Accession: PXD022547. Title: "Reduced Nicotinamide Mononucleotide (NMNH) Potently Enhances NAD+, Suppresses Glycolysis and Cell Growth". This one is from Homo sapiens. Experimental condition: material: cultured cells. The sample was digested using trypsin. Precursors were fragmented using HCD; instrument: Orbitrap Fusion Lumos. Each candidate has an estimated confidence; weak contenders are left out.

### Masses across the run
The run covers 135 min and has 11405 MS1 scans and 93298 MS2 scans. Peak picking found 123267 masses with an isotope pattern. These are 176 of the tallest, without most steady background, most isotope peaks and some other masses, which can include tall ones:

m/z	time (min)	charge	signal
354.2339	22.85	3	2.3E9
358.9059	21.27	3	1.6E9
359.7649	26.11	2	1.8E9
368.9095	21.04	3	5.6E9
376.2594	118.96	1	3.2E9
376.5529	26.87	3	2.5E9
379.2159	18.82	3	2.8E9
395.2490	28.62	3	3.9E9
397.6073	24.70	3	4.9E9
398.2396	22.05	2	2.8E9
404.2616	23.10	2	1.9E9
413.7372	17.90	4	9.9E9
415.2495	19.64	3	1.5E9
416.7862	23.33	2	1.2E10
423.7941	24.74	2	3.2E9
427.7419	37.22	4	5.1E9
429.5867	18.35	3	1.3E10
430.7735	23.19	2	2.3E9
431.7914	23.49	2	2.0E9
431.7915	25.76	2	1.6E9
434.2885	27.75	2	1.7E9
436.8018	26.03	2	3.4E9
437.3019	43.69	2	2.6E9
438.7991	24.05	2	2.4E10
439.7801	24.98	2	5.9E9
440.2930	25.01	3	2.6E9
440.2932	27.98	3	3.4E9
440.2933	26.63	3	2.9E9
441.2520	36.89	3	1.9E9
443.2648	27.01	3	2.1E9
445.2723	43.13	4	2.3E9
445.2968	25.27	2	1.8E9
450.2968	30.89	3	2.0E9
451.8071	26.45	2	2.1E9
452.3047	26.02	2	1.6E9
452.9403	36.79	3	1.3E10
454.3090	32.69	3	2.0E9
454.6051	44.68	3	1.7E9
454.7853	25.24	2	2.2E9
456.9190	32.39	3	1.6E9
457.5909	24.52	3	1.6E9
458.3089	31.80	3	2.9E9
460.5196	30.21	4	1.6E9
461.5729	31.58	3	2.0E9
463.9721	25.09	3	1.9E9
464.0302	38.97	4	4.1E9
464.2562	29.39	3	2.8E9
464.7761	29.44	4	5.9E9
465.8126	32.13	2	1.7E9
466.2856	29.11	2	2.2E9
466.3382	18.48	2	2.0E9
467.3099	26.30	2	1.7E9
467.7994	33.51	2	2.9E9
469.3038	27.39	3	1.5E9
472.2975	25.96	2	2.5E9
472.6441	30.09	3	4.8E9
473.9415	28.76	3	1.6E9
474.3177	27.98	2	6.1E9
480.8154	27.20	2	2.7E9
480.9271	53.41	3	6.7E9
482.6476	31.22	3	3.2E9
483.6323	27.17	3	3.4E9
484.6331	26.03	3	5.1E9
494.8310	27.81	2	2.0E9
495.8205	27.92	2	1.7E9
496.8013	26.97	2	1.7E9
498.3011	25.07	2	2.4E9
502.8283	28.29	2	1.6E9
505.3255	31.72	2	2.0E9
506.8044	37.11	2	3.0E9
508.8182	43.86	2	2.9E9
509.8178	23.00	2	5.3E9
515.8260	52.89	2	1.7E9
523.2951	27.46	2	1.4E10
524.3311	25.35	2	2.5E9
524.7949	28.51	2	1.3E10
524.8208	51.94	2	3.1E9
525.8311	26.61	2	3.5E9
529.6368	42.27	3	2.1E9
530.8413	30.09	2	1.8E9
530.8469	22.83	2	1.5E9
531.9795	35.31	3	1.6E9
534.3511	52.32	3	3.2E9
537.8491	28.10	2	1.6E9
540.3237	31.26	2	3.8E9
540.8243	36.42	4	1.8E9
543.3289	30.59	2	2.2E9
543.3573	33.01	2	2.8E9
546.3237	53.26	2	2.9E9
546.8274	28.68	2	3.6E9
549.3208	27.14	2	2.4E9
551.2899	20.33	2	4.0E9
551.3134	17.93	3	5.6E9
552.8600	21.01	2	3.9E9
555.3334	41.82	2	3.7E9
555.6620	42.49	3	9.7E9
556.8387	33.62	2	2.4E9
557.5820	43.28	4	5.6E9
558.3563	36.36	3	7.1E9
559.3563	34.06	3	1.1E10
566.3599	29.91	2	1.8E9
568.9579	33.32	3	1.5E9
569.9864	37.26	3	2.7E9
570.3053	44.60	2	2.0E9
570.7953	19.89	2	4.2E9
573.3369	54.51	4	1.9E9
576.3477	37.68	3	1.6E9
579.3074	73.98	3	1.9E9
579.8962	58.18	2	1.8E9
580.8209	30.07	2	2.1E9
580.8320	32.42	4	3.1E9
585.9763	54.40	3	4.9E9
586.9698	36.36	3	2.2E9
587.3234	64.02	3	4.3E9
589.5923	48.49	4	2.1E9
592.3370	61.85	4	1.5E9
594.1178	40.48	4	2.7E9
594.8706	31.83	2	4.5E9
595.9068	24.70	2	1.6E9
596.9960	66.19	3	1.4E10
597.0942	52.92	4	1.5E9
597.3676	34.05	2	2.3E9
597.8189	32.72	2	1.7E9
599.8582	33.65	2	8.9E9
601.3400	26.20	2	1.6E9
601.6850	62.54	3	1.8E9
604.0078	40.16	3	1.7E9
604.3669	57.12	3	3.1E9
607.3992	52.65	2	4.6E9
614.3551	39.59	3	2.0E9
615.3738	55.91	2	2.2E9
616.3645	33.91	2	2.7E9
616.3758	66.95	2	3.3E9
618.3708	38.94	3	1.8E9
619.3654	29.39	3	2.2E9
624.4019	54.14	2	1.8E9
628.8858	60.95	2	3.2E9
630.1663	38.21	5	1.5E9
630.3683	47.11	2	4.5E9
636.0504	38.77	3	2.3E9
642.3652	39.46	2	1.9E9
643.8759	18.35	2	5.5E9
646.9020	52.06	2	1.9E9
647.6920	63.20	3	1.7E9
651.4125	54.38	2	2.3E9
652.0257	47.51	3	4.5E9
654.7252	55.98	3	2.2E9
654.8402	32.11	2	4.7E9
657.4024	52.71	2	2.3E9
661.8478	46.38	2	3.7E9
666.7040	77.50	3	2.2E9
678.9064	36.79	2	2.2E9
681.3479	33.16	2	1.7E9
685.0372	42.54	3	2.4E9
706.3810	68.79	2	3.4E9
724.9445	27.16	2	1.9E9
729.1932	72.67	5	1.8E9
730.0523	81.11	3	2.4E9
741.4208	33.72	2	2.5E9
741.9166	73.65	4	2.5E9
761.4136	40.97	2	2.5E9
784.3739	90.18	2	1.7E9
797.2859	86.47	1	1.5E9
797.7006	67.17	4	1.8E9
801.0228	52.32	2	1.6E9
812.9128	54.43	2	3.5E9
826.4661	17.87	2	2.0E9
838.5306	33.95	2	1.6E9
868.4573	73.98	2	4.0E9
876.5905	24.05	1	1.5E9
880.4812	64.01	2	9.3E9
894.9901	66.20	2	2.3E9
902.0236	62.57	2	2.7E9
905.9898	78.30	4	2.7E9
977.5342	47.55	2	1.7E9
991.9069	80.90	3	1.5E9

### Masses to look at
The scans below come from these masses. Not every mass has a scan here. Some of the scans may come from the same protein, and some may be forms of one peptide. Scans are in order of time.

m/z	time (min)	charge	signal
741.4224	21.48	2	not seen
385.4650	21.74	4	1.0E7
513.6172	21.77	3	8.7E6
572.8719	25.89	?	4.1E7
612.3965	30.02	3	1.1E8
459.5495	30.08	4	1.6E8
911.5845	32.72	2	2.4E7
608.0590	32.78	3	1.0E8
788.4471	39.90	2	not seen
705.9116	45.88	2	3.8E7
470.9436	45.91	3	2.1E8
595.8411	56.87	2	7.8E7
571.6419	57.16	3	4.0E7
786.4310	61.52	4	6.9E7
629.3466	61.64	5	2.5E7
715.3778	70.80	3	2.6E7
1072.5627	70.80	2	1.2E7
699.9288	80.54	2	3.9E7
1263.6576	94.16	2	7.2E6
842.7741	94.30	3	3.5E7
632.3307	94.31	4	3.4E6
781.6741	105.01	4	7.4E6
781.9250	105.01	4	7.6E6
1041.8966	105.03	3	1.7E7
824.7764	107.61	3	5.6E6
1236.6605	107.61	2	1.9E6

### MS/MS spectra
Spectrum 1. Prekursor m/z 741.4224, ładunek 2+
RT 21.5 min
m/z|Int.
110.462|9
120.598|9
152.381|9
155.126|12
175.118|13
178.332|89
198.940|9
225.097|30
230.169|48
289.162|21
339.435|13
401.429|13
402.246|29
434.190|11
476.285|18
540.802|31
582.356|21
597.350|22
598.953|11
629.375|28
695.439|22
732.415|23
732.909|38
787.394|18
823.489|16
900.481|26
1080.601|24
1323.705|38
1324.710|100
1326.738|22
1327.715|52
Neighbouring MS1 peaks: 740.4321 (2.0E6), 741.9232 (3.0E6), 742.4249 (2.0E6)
Fragment ions:
175.118	y1 +R
289.162	y3 +GG
402.246	y4 +L
787.394	y7 +QQE
900.481	y8 +L
629.375	y9^2+ +K[TMT6plex]
225.097	b2 +SH
582.356	b3 +K[TMT6plex]
695.439	b4 +L
823.489	b5 +Q
476.285	b6^2+ +Q
1080.601	b7 +E
540.802	b7^2+
597.350	b8^2+ +L
732.415	p-H2O^2+
732.909	p-NH3^2+
230.169	tag ion
Interpretation: SHK[TMT6plex]LQQELGGR - firm

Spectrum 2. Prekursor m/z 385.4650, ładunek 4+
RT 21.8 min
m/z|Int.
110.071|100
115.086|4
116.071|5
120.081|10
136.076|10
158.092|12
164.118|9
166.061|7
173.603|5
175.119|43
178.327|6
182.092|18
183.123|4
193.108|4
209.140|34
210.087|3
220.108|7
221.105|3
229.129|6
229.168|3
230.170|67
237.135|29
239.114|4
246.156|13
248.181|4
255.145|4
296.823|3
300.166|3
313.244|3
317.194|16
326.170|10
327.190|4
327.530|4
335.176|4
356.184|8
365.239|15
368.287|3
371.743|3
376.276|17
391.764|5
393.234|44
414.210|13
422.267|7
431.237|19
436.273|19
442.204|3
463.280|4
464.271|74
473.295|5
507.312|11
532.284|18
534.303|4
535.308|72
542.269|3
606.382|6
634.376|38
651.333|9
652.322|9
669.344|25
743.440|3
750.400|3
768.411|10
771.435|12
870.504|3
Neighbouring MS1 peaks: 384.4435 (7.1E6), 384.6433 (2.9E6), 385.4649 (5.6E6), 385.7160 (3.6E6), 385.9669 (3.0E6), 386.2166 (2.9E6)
Fragment ions:
175.119	y1 +R
246.156	y2 +A
317.194	y3 +A
431.237	y4 +N
532.284	y5 +T
669.344	y6 +H
335.176	y6^2+
768.411	y7 +V
393.234	b1 +[TMT6plex]-Y
464.271	b2 +A
535.308	b3 +A
634.376	b4 +V
771.435	b5 +H
870.504	b6 +V
158.092	y1-NH3
229.129	y2-NH3
300.166	y3-NH3
414.210	y4-NH3
651.333	y6-H2O
652.322	y6-NH3
326.170	y6-H2O^2+
750.400	y7-H2O
365.239	a1
436.273	a2
507.312	a3
606.382	a4
743.440	a5
209.140	internal-VH-CO
221.105	internal-HT-H2O
237.135	internal-VH
239.114	internal-HT
110.071	H immonium
136.076	Y immonium
230.170	tag ion
Interpretation: [TMT6plex]-YAAVHVHTNAAR - firm

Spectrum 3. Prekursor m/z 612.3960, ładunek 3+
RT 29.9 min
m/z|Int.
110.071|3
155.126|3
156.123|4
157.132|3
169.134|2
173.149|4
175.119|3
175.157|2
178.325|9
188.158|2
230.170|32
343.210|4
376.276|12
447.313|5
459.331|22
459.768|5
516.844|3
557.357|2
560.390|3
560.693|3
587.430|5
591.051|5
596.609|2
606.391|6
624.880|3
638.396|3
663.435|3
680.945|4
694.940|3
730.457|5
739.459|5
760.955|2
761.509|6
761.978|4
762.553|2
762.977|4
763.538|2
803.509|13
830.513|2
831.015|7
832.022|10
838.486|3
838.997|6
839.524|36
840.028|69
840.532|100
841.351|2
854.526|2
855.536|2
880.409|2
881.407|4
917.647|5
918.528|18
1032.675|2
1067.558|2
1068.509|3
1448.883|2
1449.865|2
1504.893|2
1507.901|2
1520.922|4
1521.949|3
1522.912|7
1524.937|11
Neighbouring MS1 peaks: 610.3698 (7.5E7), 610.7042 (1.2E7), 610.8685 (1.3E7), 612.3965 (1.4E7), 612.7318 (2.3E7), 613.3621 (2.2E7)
Fragment ions:
376.276	y1 +K[TMT6plex]
447.313	y2 +A
560.390	y3 +L
917.647	y4 +K[TMT6plex]
459.331	y4^2+
1032.675	y5 +D
516.844	y5^2+
624.880	y7^2+ +SE
587.430	b1 +[TMT6plex]-K[TMT6plex]
803.509	b3 +SE
918.528	b4 +D
459.768	b4^2+
638.396	b5^2+ +K[TMT6plex]
694.940	b6^2+ +L
730.457	b7^2+ +A
606.391	p-H2O^3+
230.170	tag ion
Interpretation: [TMT6plex]-K[TMT6plex]SEDK[TMT6plex]LAK[TMT6plex] - firm

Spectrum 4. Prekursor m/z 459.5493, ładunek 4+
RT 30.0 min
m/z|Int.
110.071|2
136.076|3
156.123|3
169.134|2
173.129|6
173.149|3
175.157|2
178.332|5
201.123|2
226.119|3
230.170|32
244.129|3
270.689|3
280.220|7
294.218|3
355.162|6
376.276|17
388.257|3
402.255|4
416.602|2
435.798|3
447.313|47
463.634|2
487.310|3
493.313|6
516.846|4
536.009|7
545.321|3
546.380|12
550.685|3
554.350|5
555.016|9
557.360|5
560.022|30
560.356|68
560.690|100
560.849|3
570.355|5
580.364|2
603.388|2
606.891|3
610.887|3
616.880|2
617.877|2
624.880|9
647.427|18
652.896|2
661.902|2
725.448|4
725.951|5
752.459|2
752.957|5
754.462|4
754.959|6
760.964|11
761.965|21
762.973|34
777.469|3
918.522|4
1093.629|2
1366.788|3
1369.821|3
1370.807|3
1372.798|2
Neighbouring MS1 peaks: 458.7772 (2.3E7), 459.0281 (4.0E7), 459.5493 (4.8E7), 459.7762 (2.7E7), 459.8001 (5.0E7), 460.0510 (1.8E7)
Same neutral mass as scan 3, at another charge and at about the same time. Shared peaks include that scan's b4, y1, y2, y5^2+ and y7^2+.
Fragment ions:
376.276	y1 +K[TMT6plex]
447.313	y2 +A
516.846	y5^2+ +DK[TMT6plex]L
624.880	y7^2+ +SE
294.218	b1^2+ +[TMT6plex]-K[TMT6plex]
402.255	b3^2+ +SE
918.522	b4 +D
463.634	b6^3+ +K[TMT6plex]L
487.310	b7^3+ +A
230.170	tag ion
Interpretation: [TMT6plex]-K[TMT6plex]SEDK[TMT6plex]LAK[TMT6plex] - good

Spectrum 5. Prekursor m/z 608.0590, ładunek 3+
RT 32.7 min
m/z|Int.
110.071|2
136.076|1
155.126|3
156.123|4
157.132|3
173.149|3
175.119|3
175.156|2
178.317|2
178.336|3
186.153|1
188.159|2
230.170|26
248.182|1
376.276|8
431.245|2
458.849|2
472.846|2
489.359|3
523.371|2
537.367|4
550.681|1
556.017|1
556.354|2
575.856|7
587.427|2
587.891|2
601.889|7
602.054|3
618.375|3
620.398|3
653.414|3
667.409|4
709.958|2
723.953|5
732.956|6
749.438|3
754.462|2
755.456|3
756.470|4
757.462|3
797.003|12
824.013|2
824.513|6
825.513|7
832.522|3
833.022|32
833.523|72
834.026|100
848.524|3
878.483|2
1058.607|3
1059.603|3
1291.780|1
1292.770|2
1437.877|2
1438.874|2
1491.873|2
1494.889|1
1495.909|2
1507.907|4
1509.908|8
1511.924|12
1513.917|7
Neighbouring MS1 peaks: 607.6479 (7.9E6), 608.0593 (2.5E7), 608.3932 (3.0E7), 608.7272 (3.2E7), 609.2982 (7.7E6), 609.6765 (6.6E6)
Fragment ions:
376.276	y1 +K[TMT6plex]
489.359	y2 +L
620.398	y3 +M
749.438	y4 +E
878.483	y5 +E
618.375	y6^2+ +K[TMT6plex]
587.427	b1 +[TMT6plex]-K[TMT6plex]
472.846	b2^2+ +K[TMT6plex]
537.367	b3^2+ +E
601.889	b4^2+ +E
667.409	b5^2+ +M
723.953	b6^2+ +L
602.054	p-H2O^3+
230.170	tag ion
Interpretation: [TMT6plex]-K[TMT6plex]K[TMT6plex]EEMLK[TMT6plex] - good

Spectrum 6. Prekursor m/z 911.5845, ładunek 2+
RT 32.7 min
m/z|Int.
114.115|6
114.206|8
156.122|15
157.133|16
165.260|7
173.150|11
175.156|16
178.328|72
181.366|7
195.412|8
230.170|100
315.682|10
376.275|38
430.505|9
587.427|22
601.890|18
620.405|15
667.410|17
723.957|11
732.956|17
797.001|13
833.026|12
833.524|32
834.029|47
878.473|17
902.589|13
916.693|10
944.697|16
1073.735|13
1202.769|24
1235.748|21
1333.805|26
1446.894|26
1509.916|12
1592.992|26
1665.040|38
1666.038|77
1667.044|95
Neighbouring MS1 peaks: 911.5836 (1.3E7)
The same neutral mass as scan 5, at another charge and at about the same time. Shared peaks include scan 5's b1, b4^2+, b5^2+, b6^2+, y1, y3 and y5.
Fragment ions:
376.275	y1 +K[TMT6plex]
620.405	y3 +ML
878.473	y5 +EE
1235.748	y6 +K[TMT6plex]
587.427	b1 +[TMT6plex]-K[TMT6plex]
944.697	b2 +K[TMT6plex]
1073.735	b3 +E
1202.769	b4 +E
601.890	b4^2+
1333.805	b5 +M
667.410	b5^2+
1446.894	b6 +L
723.957	b6^2+
916.693	a2
902.589	p-H2O^2+
230.170	tag ion
Interpretation: [TMT6plex]-K[TMT6plex]K[TMT6plex]EEMLK[TMT6plex] - tentative; or [TMT6plex]-K[TMT6plex]EK[TMT6plex]EMLK[TMT6plex] - speculative

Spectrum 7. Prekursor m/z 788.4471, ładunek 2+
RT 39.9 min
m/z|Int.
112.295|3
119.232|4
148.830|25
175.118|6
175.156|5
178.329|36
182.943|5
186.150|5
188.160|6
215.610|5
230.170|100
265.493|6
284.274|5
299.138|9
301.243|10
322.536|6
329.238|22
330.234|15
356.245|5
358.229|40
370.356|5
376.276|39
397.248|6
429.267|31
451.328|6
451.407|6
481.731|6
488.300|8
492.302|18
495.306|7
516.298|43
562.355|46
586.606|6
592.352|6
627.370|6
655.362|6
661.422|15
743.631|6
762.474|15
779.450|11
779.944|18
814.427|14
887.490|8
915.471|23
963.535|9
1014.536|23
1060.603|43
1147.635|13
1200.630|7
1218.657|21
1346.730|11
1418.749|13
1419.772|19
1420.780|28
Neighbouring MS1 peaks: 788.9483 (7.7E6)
Fragment ions:
376.276	y1 +K[TMT6plex]
562.355	y2 +W
661.422	y3 +V
762.474	y4 +T
963.535	y6 +SN
1060.603	y7 +P
1147.635	y8 +S
1218.657	y9 +A
358.229	b1 +[TMT6plex]-Q
429.267	b2 +A
516.298	b3 +S
814.427	b6 +PSN
915.471	b7 +T
1014.536	b8 +V
1200.630	b9 +W
330.234	a1
488.300	a3
779.450	p-H2O^2+
779.944	p-NH3^2+
230.170	tag ion
Interpretation: [TMT6plex]-QASPSNTVWK[TMT6plex] - firm

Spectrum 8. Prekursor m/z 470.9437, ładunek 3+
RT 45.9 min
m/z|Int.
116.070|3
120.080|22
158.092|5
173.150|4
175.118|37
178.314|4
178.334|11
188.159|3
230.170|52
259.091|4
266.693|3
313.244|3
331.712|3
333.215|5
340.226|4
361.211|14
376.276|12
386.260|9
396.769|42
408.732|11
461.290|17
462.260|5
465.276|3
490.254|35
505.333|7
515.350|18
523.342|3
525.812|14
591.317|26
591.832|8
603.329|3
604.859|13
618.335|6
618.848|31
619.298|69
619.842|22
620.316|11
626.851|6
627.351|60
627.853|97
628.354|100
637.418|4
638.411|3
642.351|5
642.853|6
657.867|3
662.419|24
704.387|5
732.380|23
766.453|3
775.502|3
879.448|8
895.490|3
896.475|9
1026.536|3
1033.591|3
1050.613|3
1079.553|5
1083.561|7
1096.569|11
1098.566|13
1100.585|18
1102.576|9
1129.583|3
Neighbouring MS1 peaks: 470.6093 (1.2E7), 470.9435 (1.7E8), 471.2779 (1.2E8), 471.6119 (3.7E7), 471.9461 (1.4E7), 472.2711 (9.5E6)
Fragment ions:
376.276	y1 +K[TMT6plex]
266.693	y2^2+ +R
340.226	y3^2+ +F
1050.613	y6 +IEE
525.812	y6^2+
361.211	b1 +[TMT6plex]-M
732.380	b4 +IEE
879.448	b5 +F
515.350	y2-NH3
662.419	y3-NH3
331.712	y3-NH3^2+
1033.591	y6-NH3
333.215	a1
704.387	a4
120.080	F immonium
230.170	tag ion
Interpretation: [TMT6plex]-MIEEFRK[TMT6plex] - good; or [TMT6plex]-MEIEFRK[TMT6plex] - speculative

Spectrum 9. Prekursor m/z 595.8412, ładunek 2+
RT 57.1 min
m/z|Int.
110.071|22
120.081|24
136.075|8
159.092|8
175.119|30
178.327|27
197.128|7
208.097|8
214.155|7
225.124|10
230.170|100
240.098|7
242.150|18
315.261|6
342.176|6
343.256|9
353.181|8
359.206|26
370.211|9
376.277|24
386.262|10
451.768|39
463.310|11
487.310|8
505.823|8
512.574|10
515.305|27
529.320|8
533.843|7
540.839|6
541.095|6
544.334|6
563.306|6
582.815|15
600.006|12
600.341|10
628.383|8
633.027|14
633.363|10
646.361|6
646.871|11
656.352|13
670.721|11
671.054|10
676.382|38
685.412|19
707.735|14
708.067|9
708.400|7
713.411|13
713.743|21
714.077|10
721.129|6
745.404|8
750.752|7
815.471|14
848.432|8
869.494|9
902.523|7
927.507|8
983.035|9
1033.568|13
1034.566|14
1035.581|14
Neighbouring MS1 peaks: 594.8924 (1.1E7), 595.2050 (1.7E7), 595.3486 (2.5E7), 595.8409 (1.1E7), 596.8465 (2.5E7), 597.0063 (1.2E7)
Fragment ions:
175.119	y1 +R
676.382	y6
848.432	y8 +GD
343.256	b1 +[TMT6plex]-L
515.305	b3 +GD
628.383	b4 +L
685.412	b5 +G
869.494	b7 +PS
315.261	a1
487.310	a3
120.081	F immonium
230.170	tag ion
Interpretation: [TMT6plex]-LGDLGPSFR - firm

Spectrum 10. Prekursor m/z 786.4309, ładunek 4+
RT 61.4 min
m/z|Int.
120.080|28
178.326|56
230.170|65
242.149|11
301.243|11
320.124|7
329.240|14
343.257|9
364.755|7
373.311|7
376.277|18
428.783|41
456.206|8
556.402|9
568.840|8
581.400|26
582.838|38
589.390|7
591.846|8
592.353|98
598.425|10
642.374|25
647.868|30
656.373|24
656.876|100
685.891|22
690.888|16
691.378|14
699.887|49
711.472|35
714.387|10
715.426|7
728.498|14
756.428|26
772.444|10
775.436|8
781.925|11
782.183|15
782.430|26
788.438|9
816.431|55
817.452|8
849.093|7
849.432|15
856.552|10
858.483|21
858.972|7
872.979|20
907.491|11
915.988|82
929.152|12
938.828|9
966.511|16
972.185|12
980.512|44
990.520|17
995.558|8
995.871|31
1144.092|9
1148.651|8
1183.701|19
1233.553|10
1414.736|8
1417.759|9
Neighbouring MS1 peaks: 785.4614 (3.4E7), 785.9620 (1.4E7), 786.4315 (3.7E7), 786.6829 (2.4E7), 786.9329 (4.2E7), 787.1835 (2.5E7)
Fragment ions:
376.277	y1 +K[TMT6plex]
728.498	y4 +PVR
364.755	y4^2+
856.552	y5 +Q
428.783	y5^2+
1183.701	y8 +PTE
592.353	y8^2+
656.876	y9^2+ +E
714.387	y10^2+ +D
816.431	y12^2+ +GF
872.979	y13^2+ +L
849.093	y22^3+
938.828	y24^3+ +LR
329.240	b1 +[TMT6plex]-V
598.425	b3 +LR
582.838	b10^2+
656.373	b11^2+ +F
699.887	b12^2+ +S
756.428	b13^2+ +L
858.483	b15^2+ +GF
915.988	b16^2+ +D
980.512	b17^2+ +E
1144.092	b20^2+ +PTE
711.472	y4-NH3
581.400	b3-NH3
647.868	b11-NH3^2+
690.888	b12-H2O^2+
691.378	b12-NH3^2+
301.243	a1
781.925	p-H2O^4+
782.183	p-NH3^4+
320.124	internal-GFD
456.206	internal-PTEQ
120.080	F immonium
230.170	tag ion
782.430	p-NH3^4+ isotope
849.432	y22^3+ isotope
Interpretation: [TMT6plex]-VLRPPGGGSNFSLGFDEPTEQPVRK[TMT6plex] - firm

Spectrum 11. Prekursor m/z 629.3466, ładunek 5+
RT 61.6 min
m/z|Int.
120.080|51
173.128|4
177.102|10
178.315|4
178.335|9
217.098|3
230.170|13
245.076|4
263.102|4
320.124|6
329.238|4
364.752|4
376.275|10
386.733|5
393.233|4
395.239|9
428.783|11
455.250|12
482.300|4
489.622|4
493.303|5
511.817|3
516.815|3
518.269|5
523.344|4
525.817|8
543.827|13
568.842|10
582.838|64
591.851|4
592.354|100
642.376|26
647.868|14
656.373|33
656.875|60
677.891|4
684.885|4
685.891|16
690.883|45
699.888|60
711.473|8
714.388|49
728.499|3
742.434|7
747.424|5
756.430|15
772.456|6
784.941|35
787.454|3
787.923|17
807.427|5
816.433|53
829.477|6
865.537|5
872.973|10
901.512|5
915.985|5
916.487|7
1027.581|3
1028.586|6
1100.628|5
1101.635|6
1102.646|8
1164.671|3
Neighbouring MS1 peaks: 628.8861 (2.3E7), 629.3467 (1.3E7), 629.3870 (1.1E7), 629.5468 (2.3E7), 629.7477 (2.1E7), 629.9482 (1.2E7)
Same neutral mass as scan 10, in a different charge state and at about the same time. The peaks in common include that scan's y4, y4^2+, y5^2+, y8^2+, y9^2+, y10^2+, y12^2+ and y13^2+.
Fragment ions:
376.275	y1 +K[TMT6plex]
728.499	y4 +PVR
364.752	y4^2+
428.783	y5^2+ +Q
493.303	y6^2+ +E
543.827	y7^2+ +T
592.354	y8^2+ +P
395.239	y8^3+
656.875	y9^2+ +E
714.388	y10^2+ +D
787.923	y11^2+ +F
816.433	y12^2+ +G
872.973	y13^2+ +L
916.487	y14^2+ +S
329.238	b1 +[TMT6plex]-V
482.300	b8^2+
525.817	b9^2+ +S
1164.671	b10 +N
582.838	b10^2+
656.373	b11^2+ +F
699.888	b12^2+ +S
756.430	b13^2+ +L
784.941	b14^2+ +G
915.985	b16^2+ +FD
711.473	y4-NH3
807.427	y12-H2O^2+
516.815	b9-H2O^2+
690.883	b12-H2O^2+
747.424	b13-H2O^2+
245.076	internal-DE
263.102	internal-FD
320.124	internal-GFD
120.080	F immonium
230.170	tag ion
Interpretation: [TMT6plex]-VLRPPGGGSNFSLGFDEPTEQPVRK[TMT6plex] - firm

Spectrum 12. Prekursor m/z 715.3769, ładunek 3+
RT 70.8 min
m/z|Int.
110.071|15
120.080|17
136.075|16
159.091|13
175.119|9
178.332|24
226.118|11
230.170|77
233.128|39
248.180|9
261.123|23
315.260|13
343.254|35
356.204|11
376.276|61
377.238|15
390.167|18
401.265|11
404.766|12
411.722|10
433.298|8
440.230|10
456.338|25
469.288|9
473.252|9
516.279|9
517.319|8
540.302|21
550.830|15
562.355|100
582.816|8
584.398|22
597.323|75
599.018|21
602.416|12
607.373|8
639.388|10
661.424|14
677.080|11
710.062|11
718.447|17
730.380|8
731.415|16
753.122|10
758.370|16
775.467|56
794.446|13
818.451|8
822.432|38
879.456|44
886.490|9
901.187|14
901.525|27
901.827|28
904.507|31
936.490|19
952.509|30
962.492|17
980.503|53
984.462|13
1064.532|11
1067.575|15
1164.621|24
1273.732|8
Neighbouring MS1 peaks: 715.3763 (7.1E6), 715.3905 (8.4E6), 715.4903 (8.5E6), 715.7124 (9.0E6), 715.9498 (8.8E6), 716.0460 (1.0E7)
Fragment ions:
376.276	y1 +K[TMT6plex]
562.355	y2 +W
661.424	y3 +V
718.447	y4 +G
775.467	y5 +G
904.507	y6 +E
1067.575	y7 +Y
1164.621	y8 +P
582.816	y8^2+
377.238	b1 +[TMT6plex]-F
540.302	b2 +Y
597.323	b3 +G
822.432	b5 +PQ
879.456	b6 +G
980.503	b7 +T
886.490	y6-H2O
962.492	b7-H2O
952.509	a7
226.118	internal-PQ
233.128	internal-PY-CO
261.123	internal-PY
390.167	internal-PYE
120.080	F immonium
136.075	Y immonium
159.091	W immonium
230.170	tag ion
Interpretation: [TMT6plex]-FYGPQGTPYEGGVWK[TMT6plex] - firm

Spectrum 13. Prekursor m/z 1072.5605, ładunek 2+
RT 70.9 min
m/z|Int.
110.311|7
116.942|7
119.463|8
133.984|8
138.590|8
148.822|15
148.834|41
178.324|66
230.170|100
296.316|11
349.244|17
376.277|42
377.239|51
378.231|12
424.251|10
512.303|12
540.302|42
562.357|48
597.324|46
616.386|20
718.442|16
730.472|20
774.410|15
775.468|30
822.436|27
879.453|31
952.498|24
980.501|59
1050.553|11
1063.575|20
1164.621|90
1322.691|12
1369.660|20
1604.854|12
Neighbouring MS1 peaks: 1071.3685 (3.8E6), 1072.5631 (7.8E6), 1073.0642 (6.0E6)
The same neutral mass as scan 12, in a different charge state and at about the same time. The peaks in common include that scan's b5, b6, b7, y1, y2, y4, y5 and y8.
Fragment ions:
376.277	y1 +K[TMT6plex]
562.357	y2 +W
718.442	y4 +GV
775.468	y5 +G
1164.621	y8 +PYE
1322.691	y10 +GT
774.410	y12^2+ +PQ
1604.854	y13 +G
377.239	b1 +[TMT6plex]-F
540.302	b2 +Y
597.324	b3 +G
822.436	b5 +PQ
879.453	b6 +G
980.501	b7 +T
1369.660	b10 +PYE
1050.553	y7-NH3
349.244	a1
512.303	a2
1063.575	p-H2O^2+
230.170	tag ion
Interpretation: [TMT6plex]-FYGPQGTPYEGGVWK[TMT6plex] - firm

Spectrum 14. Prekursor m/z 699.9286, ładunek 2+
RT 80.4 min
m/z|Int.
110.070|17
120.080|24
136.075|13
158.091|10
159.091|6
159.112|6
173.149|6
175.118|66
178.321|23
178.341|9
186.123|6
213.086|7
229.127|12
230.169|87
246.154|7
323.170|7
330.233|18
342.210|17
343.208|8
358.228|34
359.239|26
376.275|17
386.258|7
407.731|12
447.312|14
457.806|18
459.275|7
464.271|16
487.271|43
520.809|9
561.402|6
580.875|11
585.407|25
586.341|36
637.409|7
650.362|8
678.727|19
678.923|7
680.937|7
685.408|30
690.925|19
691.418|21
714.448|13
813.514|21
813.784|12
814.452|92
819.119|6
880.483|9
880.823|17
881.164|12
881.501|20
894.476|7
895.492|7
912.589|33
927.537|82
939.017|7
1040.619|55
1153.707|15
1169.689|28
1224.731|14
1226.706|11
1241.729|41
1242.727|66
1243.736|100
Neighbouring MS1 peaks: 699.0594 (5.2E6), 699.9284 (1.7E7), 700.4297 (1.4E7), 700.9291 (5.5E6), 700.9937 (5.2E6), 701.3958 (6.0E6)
Fragment ions:
175.118	y1 +R
246.154	y2 +A
359.239	y3 +L
585.407	y5 +LL
714.448	y6 +E
813.514	y7 +V
912.589	y8 +V
358.228	b1 +[TMT6plex]-Q
487.271	b2 +E
586.341	b3 +V
685.408	b4 +V
814.452	b5 +E
927.537	b6 +L
1040.619	b7 +L
1153.707	b8 +L
1224.731	b9 +A
158.091	y1-NH3
229.127	y2-NH3
342.210	y3-NH3
330.233	a1
459.275	a2
690.925	p-H2O^2+
691.418	p-NH3^2+
230.169	tag ion
Interpretation: [TMT6plex]-QEVVELLLAR - firm

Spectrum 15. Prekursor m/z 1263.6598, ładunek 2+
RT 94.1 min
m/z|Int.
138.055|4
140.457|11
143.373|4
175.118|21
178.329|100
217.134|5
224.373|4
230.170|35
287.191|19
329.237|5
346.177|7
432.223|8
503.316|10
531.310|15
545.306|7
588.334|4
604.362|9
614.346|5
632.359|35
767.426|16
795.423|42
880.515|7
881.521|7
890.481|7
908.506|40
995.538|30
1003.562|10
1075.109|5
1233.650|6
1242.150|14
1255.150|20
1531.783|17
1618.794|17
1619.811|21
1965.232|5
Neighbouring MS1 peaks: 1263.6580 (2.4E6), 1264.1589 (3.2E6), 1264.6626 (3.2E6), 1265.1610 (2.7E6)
Fragment ions:
175.118	y1 +R
432.223	y3 +QE
545.306	y4 +I
890.481	y7 +TLM
1003.562	y8 +L
1233.650	y10 +TE
1531.783	y13 +PSN
1618.794	y14 +S
287.191	b1 +[TMT6plex]-G
531.310	b3 +PF
632.359	b4 +T
795.423	b5 +Y
908.506	b6 +I
995.538	b7 +S
614.346	b4-H2O
1619.811	b13-NH3
503.316	a3
604.362	a4
767.426	a5
880.515	a6
1255.150	p-NH3^2+
346.177	internal-PFT
230.170	tag ion
881.521	a6 isotope
Interpretation: [TMT6plex]-GPFTYISPSNTELTLMIQER - firm

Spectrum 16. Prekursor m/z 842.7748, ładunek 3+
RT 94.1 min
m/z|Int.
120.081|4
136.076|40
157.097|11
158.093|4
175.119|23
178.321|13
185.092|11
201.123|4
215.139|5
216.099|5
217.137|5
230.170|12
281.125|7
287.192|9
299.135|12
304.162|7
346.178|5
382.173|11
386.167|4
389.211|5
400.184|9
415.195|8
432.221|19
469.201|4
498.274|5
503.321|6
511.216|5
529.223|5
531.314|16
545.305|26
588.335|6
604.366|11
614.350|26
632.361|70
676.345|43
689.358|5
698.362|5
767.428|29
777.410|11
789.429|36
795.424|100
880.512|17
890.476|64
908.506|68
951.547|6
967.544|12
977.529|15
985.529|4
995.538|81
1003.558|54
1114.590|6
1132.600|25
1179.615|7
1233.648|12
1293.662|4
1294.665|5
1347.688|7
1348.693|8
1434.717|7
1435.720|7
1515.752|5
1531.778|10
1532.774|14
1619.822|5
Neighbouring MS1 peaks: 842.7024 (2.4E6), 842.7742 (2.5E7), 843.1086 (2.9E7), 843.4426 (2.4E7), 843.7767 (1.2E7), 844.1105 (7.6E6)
The same neutral mass as scan 15, in a different charge state and at about the same time. Shared peaks include scan 15's b7, y1, y3, y4, y7, y8, y10 and y13.
Fragment ions:
175.119	y1 +R
304.162	y2 +E
432.221	y3 +Q
545.305	y4 +I
676.345	y5 +M
789.429	y6 +L
890.476	y7 +T
1003.558	y8 +L
1132.600	y9 +E
1233.648	y10 +T
1347.688	y11 +N
1434.717	y12 +S
1531.778	y13 +P
287.192	b1 +[TMT6plex]-G
531.314	b3 +PF
632.361	b4 +T
795.424	b5 +Y
908.506	b6 +I
995.538	b7 +S
1179.615	b9 +PS
1293.662	b10 +N
158.093	y1-NH3
415.195	y3-NH3
1114.590	y9-H2O
614.350	b4-H2O
777.410	b5-H2O
977.529	b7-H2O
1619.822	b13-NH3
503.321	a3
604.366	a4
767.428	a5
880.512	a6
967.544	a7
157.097	internal-SP-CO
185.092	internal-SP
201.123	internal-IS
215.139	internal-LT
216.099	internal-NT
281.125	internal-PSN-H2O
299.135	internal-PSN
346.178	internal-PFT
386.167	internal-SPSN
400.184	internal-PSNT
529.223	internal-PSNTE
120.081	F immonium
136.076	Y immonium
230.170	tag ion
1294.665	b10 isotope
1348.693	y11 isotope
1435.720	y12 isotope
1532.774	y13 isotope
Interpretation: [TMT6plex]-GPFTYISPSNTELTLMIQER - firm

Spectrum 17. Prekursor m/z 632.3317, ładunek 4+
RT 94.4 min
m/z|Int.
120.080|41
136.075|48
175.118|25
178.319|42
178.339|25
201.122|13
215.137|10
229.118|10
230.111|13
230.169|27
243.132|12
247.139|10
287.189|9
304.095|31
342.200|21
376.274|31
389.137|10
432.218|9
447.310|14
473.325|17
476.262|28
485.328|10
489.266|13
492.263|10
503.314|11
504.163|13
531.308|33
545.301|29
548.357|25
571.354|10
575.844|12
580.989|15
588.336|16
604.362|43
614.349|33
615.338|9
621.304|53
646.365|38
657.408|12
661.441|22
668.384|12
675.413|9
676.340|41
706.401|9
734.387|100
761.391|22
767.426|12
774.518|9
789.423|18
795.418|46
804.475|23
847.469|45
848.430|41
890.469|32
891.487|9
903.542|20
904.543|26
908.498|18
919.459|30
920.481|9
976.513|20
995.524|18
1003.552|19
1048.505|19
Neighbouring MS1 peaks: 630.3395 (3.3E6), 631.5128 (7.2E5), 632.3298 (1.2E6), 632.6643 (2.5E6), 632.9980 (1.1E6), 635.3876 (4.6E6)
Same neutral mass as scan 16, in a different charge state and at about the same time. The peaks in common include that scan's b7, y1, y3, y4, y5, y6, y7 and y8.
Fragment ions:
175.118	y1 +R
432.218	y3 +QE
545.301	y4 +I
676.340	y5 +M
789.423	y6 +L
890.469	y7 +T
1003.552	y8 +L
287.189	b1 +[TMT6plex]-G
531.308	b3 +PF
795.418	b5 +TY
908.498	b6 +I
995.524	b7 +S
614.349	b4-H2O
503.314	a3
767.426	a5
120.080	F immonium
136.075	Y immonium
230.169	tag ion
Interpretation: [TMT6plex]-GPFTYISPSNTELTLMIQER - firm
Further peaks fit a co-eluting peptide: [TMT6plex]-FDEILEASDGIMVAR, charge 3, m/z 632.33; its peaks: y4 476.262, b2 492.263, b3 621.304, y6 646.365, b4 734.387, y7 761.391, b5 847.469, y9 919.459, b6 976.513, y10 1048.505

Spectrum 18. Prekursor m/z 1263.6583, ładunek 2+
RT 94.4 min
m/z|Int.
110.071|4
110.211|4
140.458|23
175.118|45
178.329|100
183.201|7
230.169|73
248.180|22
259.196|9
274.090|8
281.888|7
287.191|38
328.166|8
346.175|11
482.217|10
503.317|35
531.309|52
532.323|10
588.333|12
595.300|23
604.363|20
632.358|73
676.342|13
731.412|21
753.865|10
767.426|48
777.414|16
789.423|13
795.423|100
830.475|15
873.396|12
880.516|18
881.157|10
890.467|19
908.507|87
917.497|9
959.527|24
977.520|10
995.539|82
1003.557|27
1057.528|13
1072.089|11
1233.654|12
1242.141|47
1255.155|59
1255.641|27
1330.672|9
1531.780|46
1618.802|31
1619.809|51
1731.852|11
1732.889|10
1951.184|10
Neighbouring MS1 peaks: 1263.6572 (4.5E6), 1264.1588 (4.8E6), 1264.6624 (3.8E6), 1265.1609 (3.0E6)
The same neutral mass as scan 16, in a different charge state and at about the same time. The peaks in common include scan 16's b7, y1, y5, y6, y7, y8, y10 and y13.
Fragment ions:
175.118	y1 +R
676.342	y5
789.423	y6 +L
890.467	y7 +T
1003.557	y8 +L
1233.654	y10 +TE
1531.780	y13 +PSN
1618.802	y14 +S
287.191	b1 +[TMT6plex]-G
531.309	b3 +PF
632.358	b4 +T
795.423	b5 +Y
908.507	b6 +I
995.539	b7 +S
1330.672	y11-NH3
777.414	b5-H2O
977.520	b7-H2O
1619.809	b13-NH3
259.196	a1
503.317	a3
604.363	a4
767.426	a5
1255.155	p-NH3^2+
328.166	internal-PFT-H2O
346.175	internal-PFT
230.169	tag ion
Interpretation: [TMT6plex]-GPFTYISPSNTELTLMIQER - firm

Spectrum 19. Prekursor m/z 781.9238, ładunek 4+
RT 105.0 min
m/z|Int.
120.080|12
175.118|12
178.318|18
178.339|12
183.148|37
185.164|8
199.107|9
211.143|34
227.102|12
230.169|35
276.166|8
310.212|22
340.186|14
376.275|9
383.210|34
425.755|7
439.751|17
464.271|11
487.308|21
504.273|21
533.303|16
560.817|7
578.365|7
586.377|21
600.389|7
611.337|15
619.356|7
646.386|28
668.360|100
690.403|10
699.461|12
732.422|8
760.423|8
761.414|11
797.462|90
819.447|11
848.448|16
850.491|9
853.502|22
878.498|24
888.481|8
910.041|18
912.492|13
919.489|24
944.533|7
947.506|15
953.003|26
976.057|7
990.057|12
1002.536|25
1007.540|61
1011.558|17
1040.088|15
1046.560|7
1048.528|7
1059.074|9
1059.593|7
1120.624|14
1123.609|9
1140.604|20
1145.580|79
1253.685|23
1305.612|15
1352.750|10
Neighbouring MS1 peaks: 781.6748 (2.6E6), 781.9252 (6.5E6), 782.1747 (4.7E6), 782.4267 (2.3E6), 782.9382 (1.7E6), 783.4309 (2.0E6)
Fragment ions:
175.118	y1 +R
533.303	y5
646.386	y6 +I
761.414	y7 +D
848.448	y8 +S
919.489	y9 +A
1048.528	y10 +E
1145.580	y11 +P
1305.612	y12 +C[Carbamidomethyl]
888.481	y14^2+ +K[TMT6plex]L
953.003	y15^2+ +E
1002.536	y16^2+ +V
1059.074	y17^2+ +L
1123.609	y18^2+ +E
819.447	y20^3+ +PL
464.271	b2 +[TMT6plex]-SF
611.337	b3 +F
668.360	b4 +G
878.498	b6 +PL
1007.540	b7 +E
1120.624	b8 +L
853.502	b11^2+ +VEK[TMT6plex]
910.041	b12^2+ +L
990.057	b13^2+ +C[Carbamidomethyl]
183.148	internal-PL-CO
199.107	internal-PE-CO
211.143	internal-PL
227.102	internal-PE
340.186	internal-PLE
487.308	internal-EK[TMT6plex]
586.377	internal-VEK[TMT6plex]
600.389	internal-EK[TMT6plex]L
699.461	internal-LVEK[TMT6plex]
760.423	internal-EK[TMT6plex]LC[Carbamidomethyl]
120.080	F immonium
230.169	tag ion
Interpretation: [TMT6plex]-SFFGPLELVEK[TMT6plex]LC[Carbamidomethyl]PEASDIATSVR at M+1 - firm

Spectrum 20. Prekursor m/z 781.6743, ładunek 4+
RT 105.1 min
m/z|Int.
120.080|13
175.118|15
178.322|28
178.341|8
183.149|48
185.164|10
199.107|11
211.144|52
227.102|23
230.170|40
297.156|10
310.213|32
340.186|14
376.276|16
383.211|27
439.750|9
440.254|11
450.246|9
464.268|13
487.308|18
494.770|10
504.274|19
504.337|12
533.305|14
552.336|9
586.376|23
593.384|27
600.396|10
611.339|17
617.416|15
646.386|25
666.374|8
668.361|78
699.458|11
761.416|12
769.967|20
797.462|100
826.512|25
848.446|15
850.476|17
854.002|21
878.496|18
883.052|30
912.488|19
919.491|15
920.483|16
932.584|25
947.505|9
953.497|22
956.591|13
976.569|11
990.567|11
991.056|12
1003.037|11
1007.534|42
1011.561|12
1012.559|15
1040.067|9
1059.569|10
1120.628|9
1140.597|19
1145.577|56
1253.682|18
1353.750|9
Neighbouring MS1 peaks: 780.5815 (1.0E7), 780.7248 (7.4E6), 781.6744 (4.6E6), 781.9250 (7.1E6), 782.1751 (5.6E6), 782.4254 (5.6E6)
Fragment ions:
175.118	y1 +R
533.305	y5
646.386	y6 +I
761.416	y7 +D
848.446	y8 +S
919.491	y9 +A
1145.577	y11 +PE
464.268	b2 +[TMT6plex]-SF
611.339	b3 +F
668.361	b4 +G
878.496	b6 +PL
1007.534	b7 +E
1120.628	b8 +L
340.186	internal-PLE
552.336	internal-PLELV
586.376	internal-VEK[TMT6plex]
699.458	internal-LVEK[TMT6plex]
120.080	F immonium
230.170	tag ion
Interpretation: [TMT6plex]-SFFGPLELVEK[TMT6plex]LC[Carbamidomethyl]PEASDIATSVR - firm

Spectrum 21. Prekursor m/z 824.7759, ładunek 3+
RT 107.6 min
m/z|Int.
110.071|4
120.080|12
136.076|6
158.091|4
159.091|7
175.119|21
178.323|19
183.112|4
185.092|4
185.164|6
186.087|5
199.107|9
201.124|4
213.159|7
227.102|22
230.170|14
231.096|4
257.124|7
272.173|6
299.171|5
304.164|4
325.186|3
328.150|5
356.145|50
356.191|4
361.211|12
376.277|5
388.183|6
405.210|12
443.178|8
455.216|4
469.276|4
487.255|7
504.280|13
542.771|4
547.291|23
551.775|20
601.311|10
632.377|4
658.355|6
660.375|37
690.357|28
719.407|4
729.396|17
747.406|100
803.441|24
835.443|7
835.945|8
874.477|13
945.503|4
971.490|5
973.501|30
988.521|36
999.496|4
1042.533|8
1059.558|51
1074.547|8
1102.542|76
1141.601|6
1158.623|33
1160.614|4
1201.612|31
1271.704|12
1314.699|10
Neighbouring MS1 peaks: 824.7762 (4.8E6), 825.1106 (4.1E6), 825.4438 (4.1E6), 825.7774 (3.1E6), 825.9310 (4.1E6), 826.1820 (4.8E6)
Fragment ions:
175.119	y1 +R
304.164	y2 +E
405.210	y3 +T
504.280	y4 +V
690.357	y5 +W
803.441	y6 +L
874.477	y7 +A
988.521	y8 +N
1059.558	y9 +A
1158.623	y10 +V
1271.704	y11 +L
361.211	b1 +[TMT6plex]-M
547.291	b2 +W
660.375	b3 +L
747.406	b4 +S
973.501	b6 +PE
1102.542	b7 +E
1201.612	b8 +V
1314.699	b9 +L
158.091	y1-NH3
388.183	y3-NH3
487.255	y4-NH3
971.490	y8-NH3
1042.533	y9-NH3
1141.601	y10-NH3
729.396	b4-H2O
632.377	a3
719.407	a4
945.503	a6
1074.547	a7
183.112	internal-LS-H2O
185.092	internal-SP
185.164	internal-VL-CO
186.087	internal-AN
199.107	internal-PE-CO
201.124	internal-LS
213.159	internal-VL
227.102	internal-PE
231.096	internal-TE
257.124	internal-ANA
299.171	internal-NAL
356.145	internal-PEE
356.191	internal-VANA
443.178	internal-SPEE
455.216	internal-PEEV
159.091	W immonium
230.170	tag ion
Interpretation: [TMT6plex]-MWLSPEEVLVANALWVTER - firm

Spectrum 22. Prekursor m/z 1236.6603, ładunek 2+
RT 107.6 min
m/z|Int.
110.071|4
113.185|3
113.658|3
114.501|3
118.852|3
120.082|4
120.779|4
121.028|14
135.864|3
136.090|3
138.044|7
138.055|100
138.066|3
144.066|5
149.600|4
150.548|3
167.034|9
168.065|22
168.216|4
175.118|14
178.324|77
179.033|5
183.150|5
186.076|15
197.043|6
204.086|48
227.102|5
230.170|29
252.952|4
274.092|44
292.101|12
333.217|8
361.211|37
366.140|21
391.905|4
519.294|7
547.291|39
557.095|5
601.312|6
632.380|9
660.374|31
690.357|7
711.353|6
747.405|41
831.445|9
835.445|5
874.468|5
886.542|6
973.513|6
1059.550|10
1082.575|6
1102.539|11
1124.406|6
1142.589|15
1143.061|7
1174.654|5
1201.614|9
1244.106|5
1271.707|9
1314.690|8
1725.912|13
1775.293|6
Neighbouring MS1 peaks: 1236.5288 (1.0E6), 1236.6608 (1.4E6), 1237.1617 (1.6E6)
The same neutral mass as scan 21, in a different charge state and at about the same time. The peaks in common include that scan's b7, b8, b9, y1, y5, y7, y9 and y11.
Fragment ions:
175.118	y1 +R
690.357	y5
874.468	y7 +AL
1059.550	y9 +AN
1271.707	y11 +LV
1725.912	y15
361.211	b1 +[TMT6plex]-M
547.291	b2 +W
660.374	b3 +L
747.405	b4 +S
973.513	b6 +PE
1102.539	b7 +E
1201.614	b8 +V
1314.690	b9 +L
333.217	a1
519.294	a2
632.380	a3
230.170	tag ion
Interpretation: [TMT6plex]-MWLSPEEVLVANALWVTER - firm

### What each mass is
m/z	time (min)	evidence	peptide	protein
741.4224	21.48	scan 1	SHK[TMT6plex]LQQELGGR	RUFY1
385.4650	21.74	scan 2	[TMT6plex]-YAAVHVHTNAAR	PPM1F
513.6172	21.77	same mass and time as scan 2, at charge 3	[TMT6plex]-YAAVHVHTNAAR	PPM1F
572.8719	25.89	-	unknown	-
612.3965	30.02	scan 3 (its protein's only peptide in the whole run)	[TMT6plex]-K[TMT6plex]SEDK[TMT6plex]LAK[TMT6plex]	COPS5 (rests on one peptide)
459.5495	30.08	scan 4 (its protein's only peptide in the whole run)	[TMT6plex]-K[TMT6plex]SEDK[TMT6plex]LAK[TMT6plex]	COPS5 (rests on one peptide)
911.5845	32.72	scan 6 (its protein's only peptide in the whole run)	[TMT6plex]-K[TMT6plex]K[TMT6plex]EEMLK[TMT6plex] (uncertain)	DEK, if the peptide is right (rests on one peptide)
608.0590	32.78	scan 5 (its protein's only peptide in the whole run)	[TMT6plex]-K[TMT6plex]K[TMT6plex]EEMLK[TMT6plex]	DEK (rests on one peptide)
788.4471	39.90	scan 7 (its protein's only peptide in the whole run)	[TMT6plex]-QASPSNTVWK[TMT6plex]	NXT1 (rests on one peptide)
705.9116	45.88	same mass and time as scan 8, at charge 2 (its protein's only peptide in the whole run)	[TMT6plex]-MIEEFRK[TMT6plex]	TAF1 (rests on one peptide)
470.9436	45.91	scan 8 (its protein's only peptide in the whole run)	[TMT6plex]-MIEEFRK[TMT6plex]	TAF1 (rests on one peptide)
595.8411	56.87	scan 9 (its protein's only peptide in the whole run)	[TMT6plex]-LGDLGPSFR	PLIN4 (rests on one peptide)
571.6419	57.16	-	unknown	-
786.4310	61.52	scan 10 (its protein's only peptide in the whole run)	[TMT6plex]-VLRPPGGGSNFSLGFDEPTEQPVRK[TMT6plex]	JPT1 (rests on one peptide)
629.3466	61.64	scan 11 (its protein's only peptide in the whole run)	[TMT6plex]-VLRPPGGGSNFSLGFDEPTEQPVRK[TMT6plex]	JPT1 (rests on one peptide)
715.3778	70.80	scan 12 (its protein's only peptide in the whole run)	[TMT6plex]-FYGPQGTPYEGGVWK[TMT6plex]	UBE2H (rests on one peptide)
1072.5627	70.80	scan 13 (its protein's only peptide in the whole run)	[TMT6plex]-FYGPQGTPYEGGVWK[TMT6plex]	UBE2H (rests on one peptide)
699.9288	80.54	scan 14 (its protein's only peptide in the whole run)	[TMT6plex]-QEVVELLLAR	ANKRD17 (rests on one peptide)
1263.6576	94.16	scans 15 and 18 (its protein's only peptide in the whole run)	[TMT6plex]-GPFTYISPSNTELTLMIQER	ADGRE5 (rests on one peptide)
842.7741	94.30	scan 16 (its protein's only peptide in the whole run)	[TMT6plex]-GPFTYISPSNTELTLMIQER	ADGRE5 (rests on one peptide)
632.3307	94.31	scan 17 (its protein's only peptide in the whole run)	[TMT6plex]-GPFTYISPSNTELTLMIQER	ADGRE5 (rests on one peptide)
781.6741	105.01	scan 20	[TMT6plex]-SFFGPLELVEK[TMT6plex]LC[Carbamidomethyl]PEASDIATSVR	RUFY1
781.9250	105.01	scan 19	[TMT6plex]-SFFGPLELVEK[TMT6plex]LC[Carbamidomethyl]PEASDIATSVR at M+1	RUFY1
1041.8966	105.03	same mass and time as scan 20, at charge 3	[TMT6plex]-SFFGPLELVEK[TMT6plex]LC[Carbamidomethyl]PEASDIATSVR	RUFY1
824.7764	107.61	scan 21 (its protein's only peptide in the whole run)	[TMT6plex]-MWLSPEEVLVANALWVTER	TBC1D9B (rests on one peptide)
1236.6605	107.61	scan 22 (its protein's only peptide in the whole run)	[TMT6plex]-MWLSPEEVLVANALWVTER	TBC1D9B (rests on one peptide)

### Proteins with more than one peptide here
- Scans 1, 19 and 20: 2 peptides of RUN and FYVE domain-containing protein 1 (RUFY1, Q96T51). These scans cover residues 172-195 and 519-529 of its 708 residues.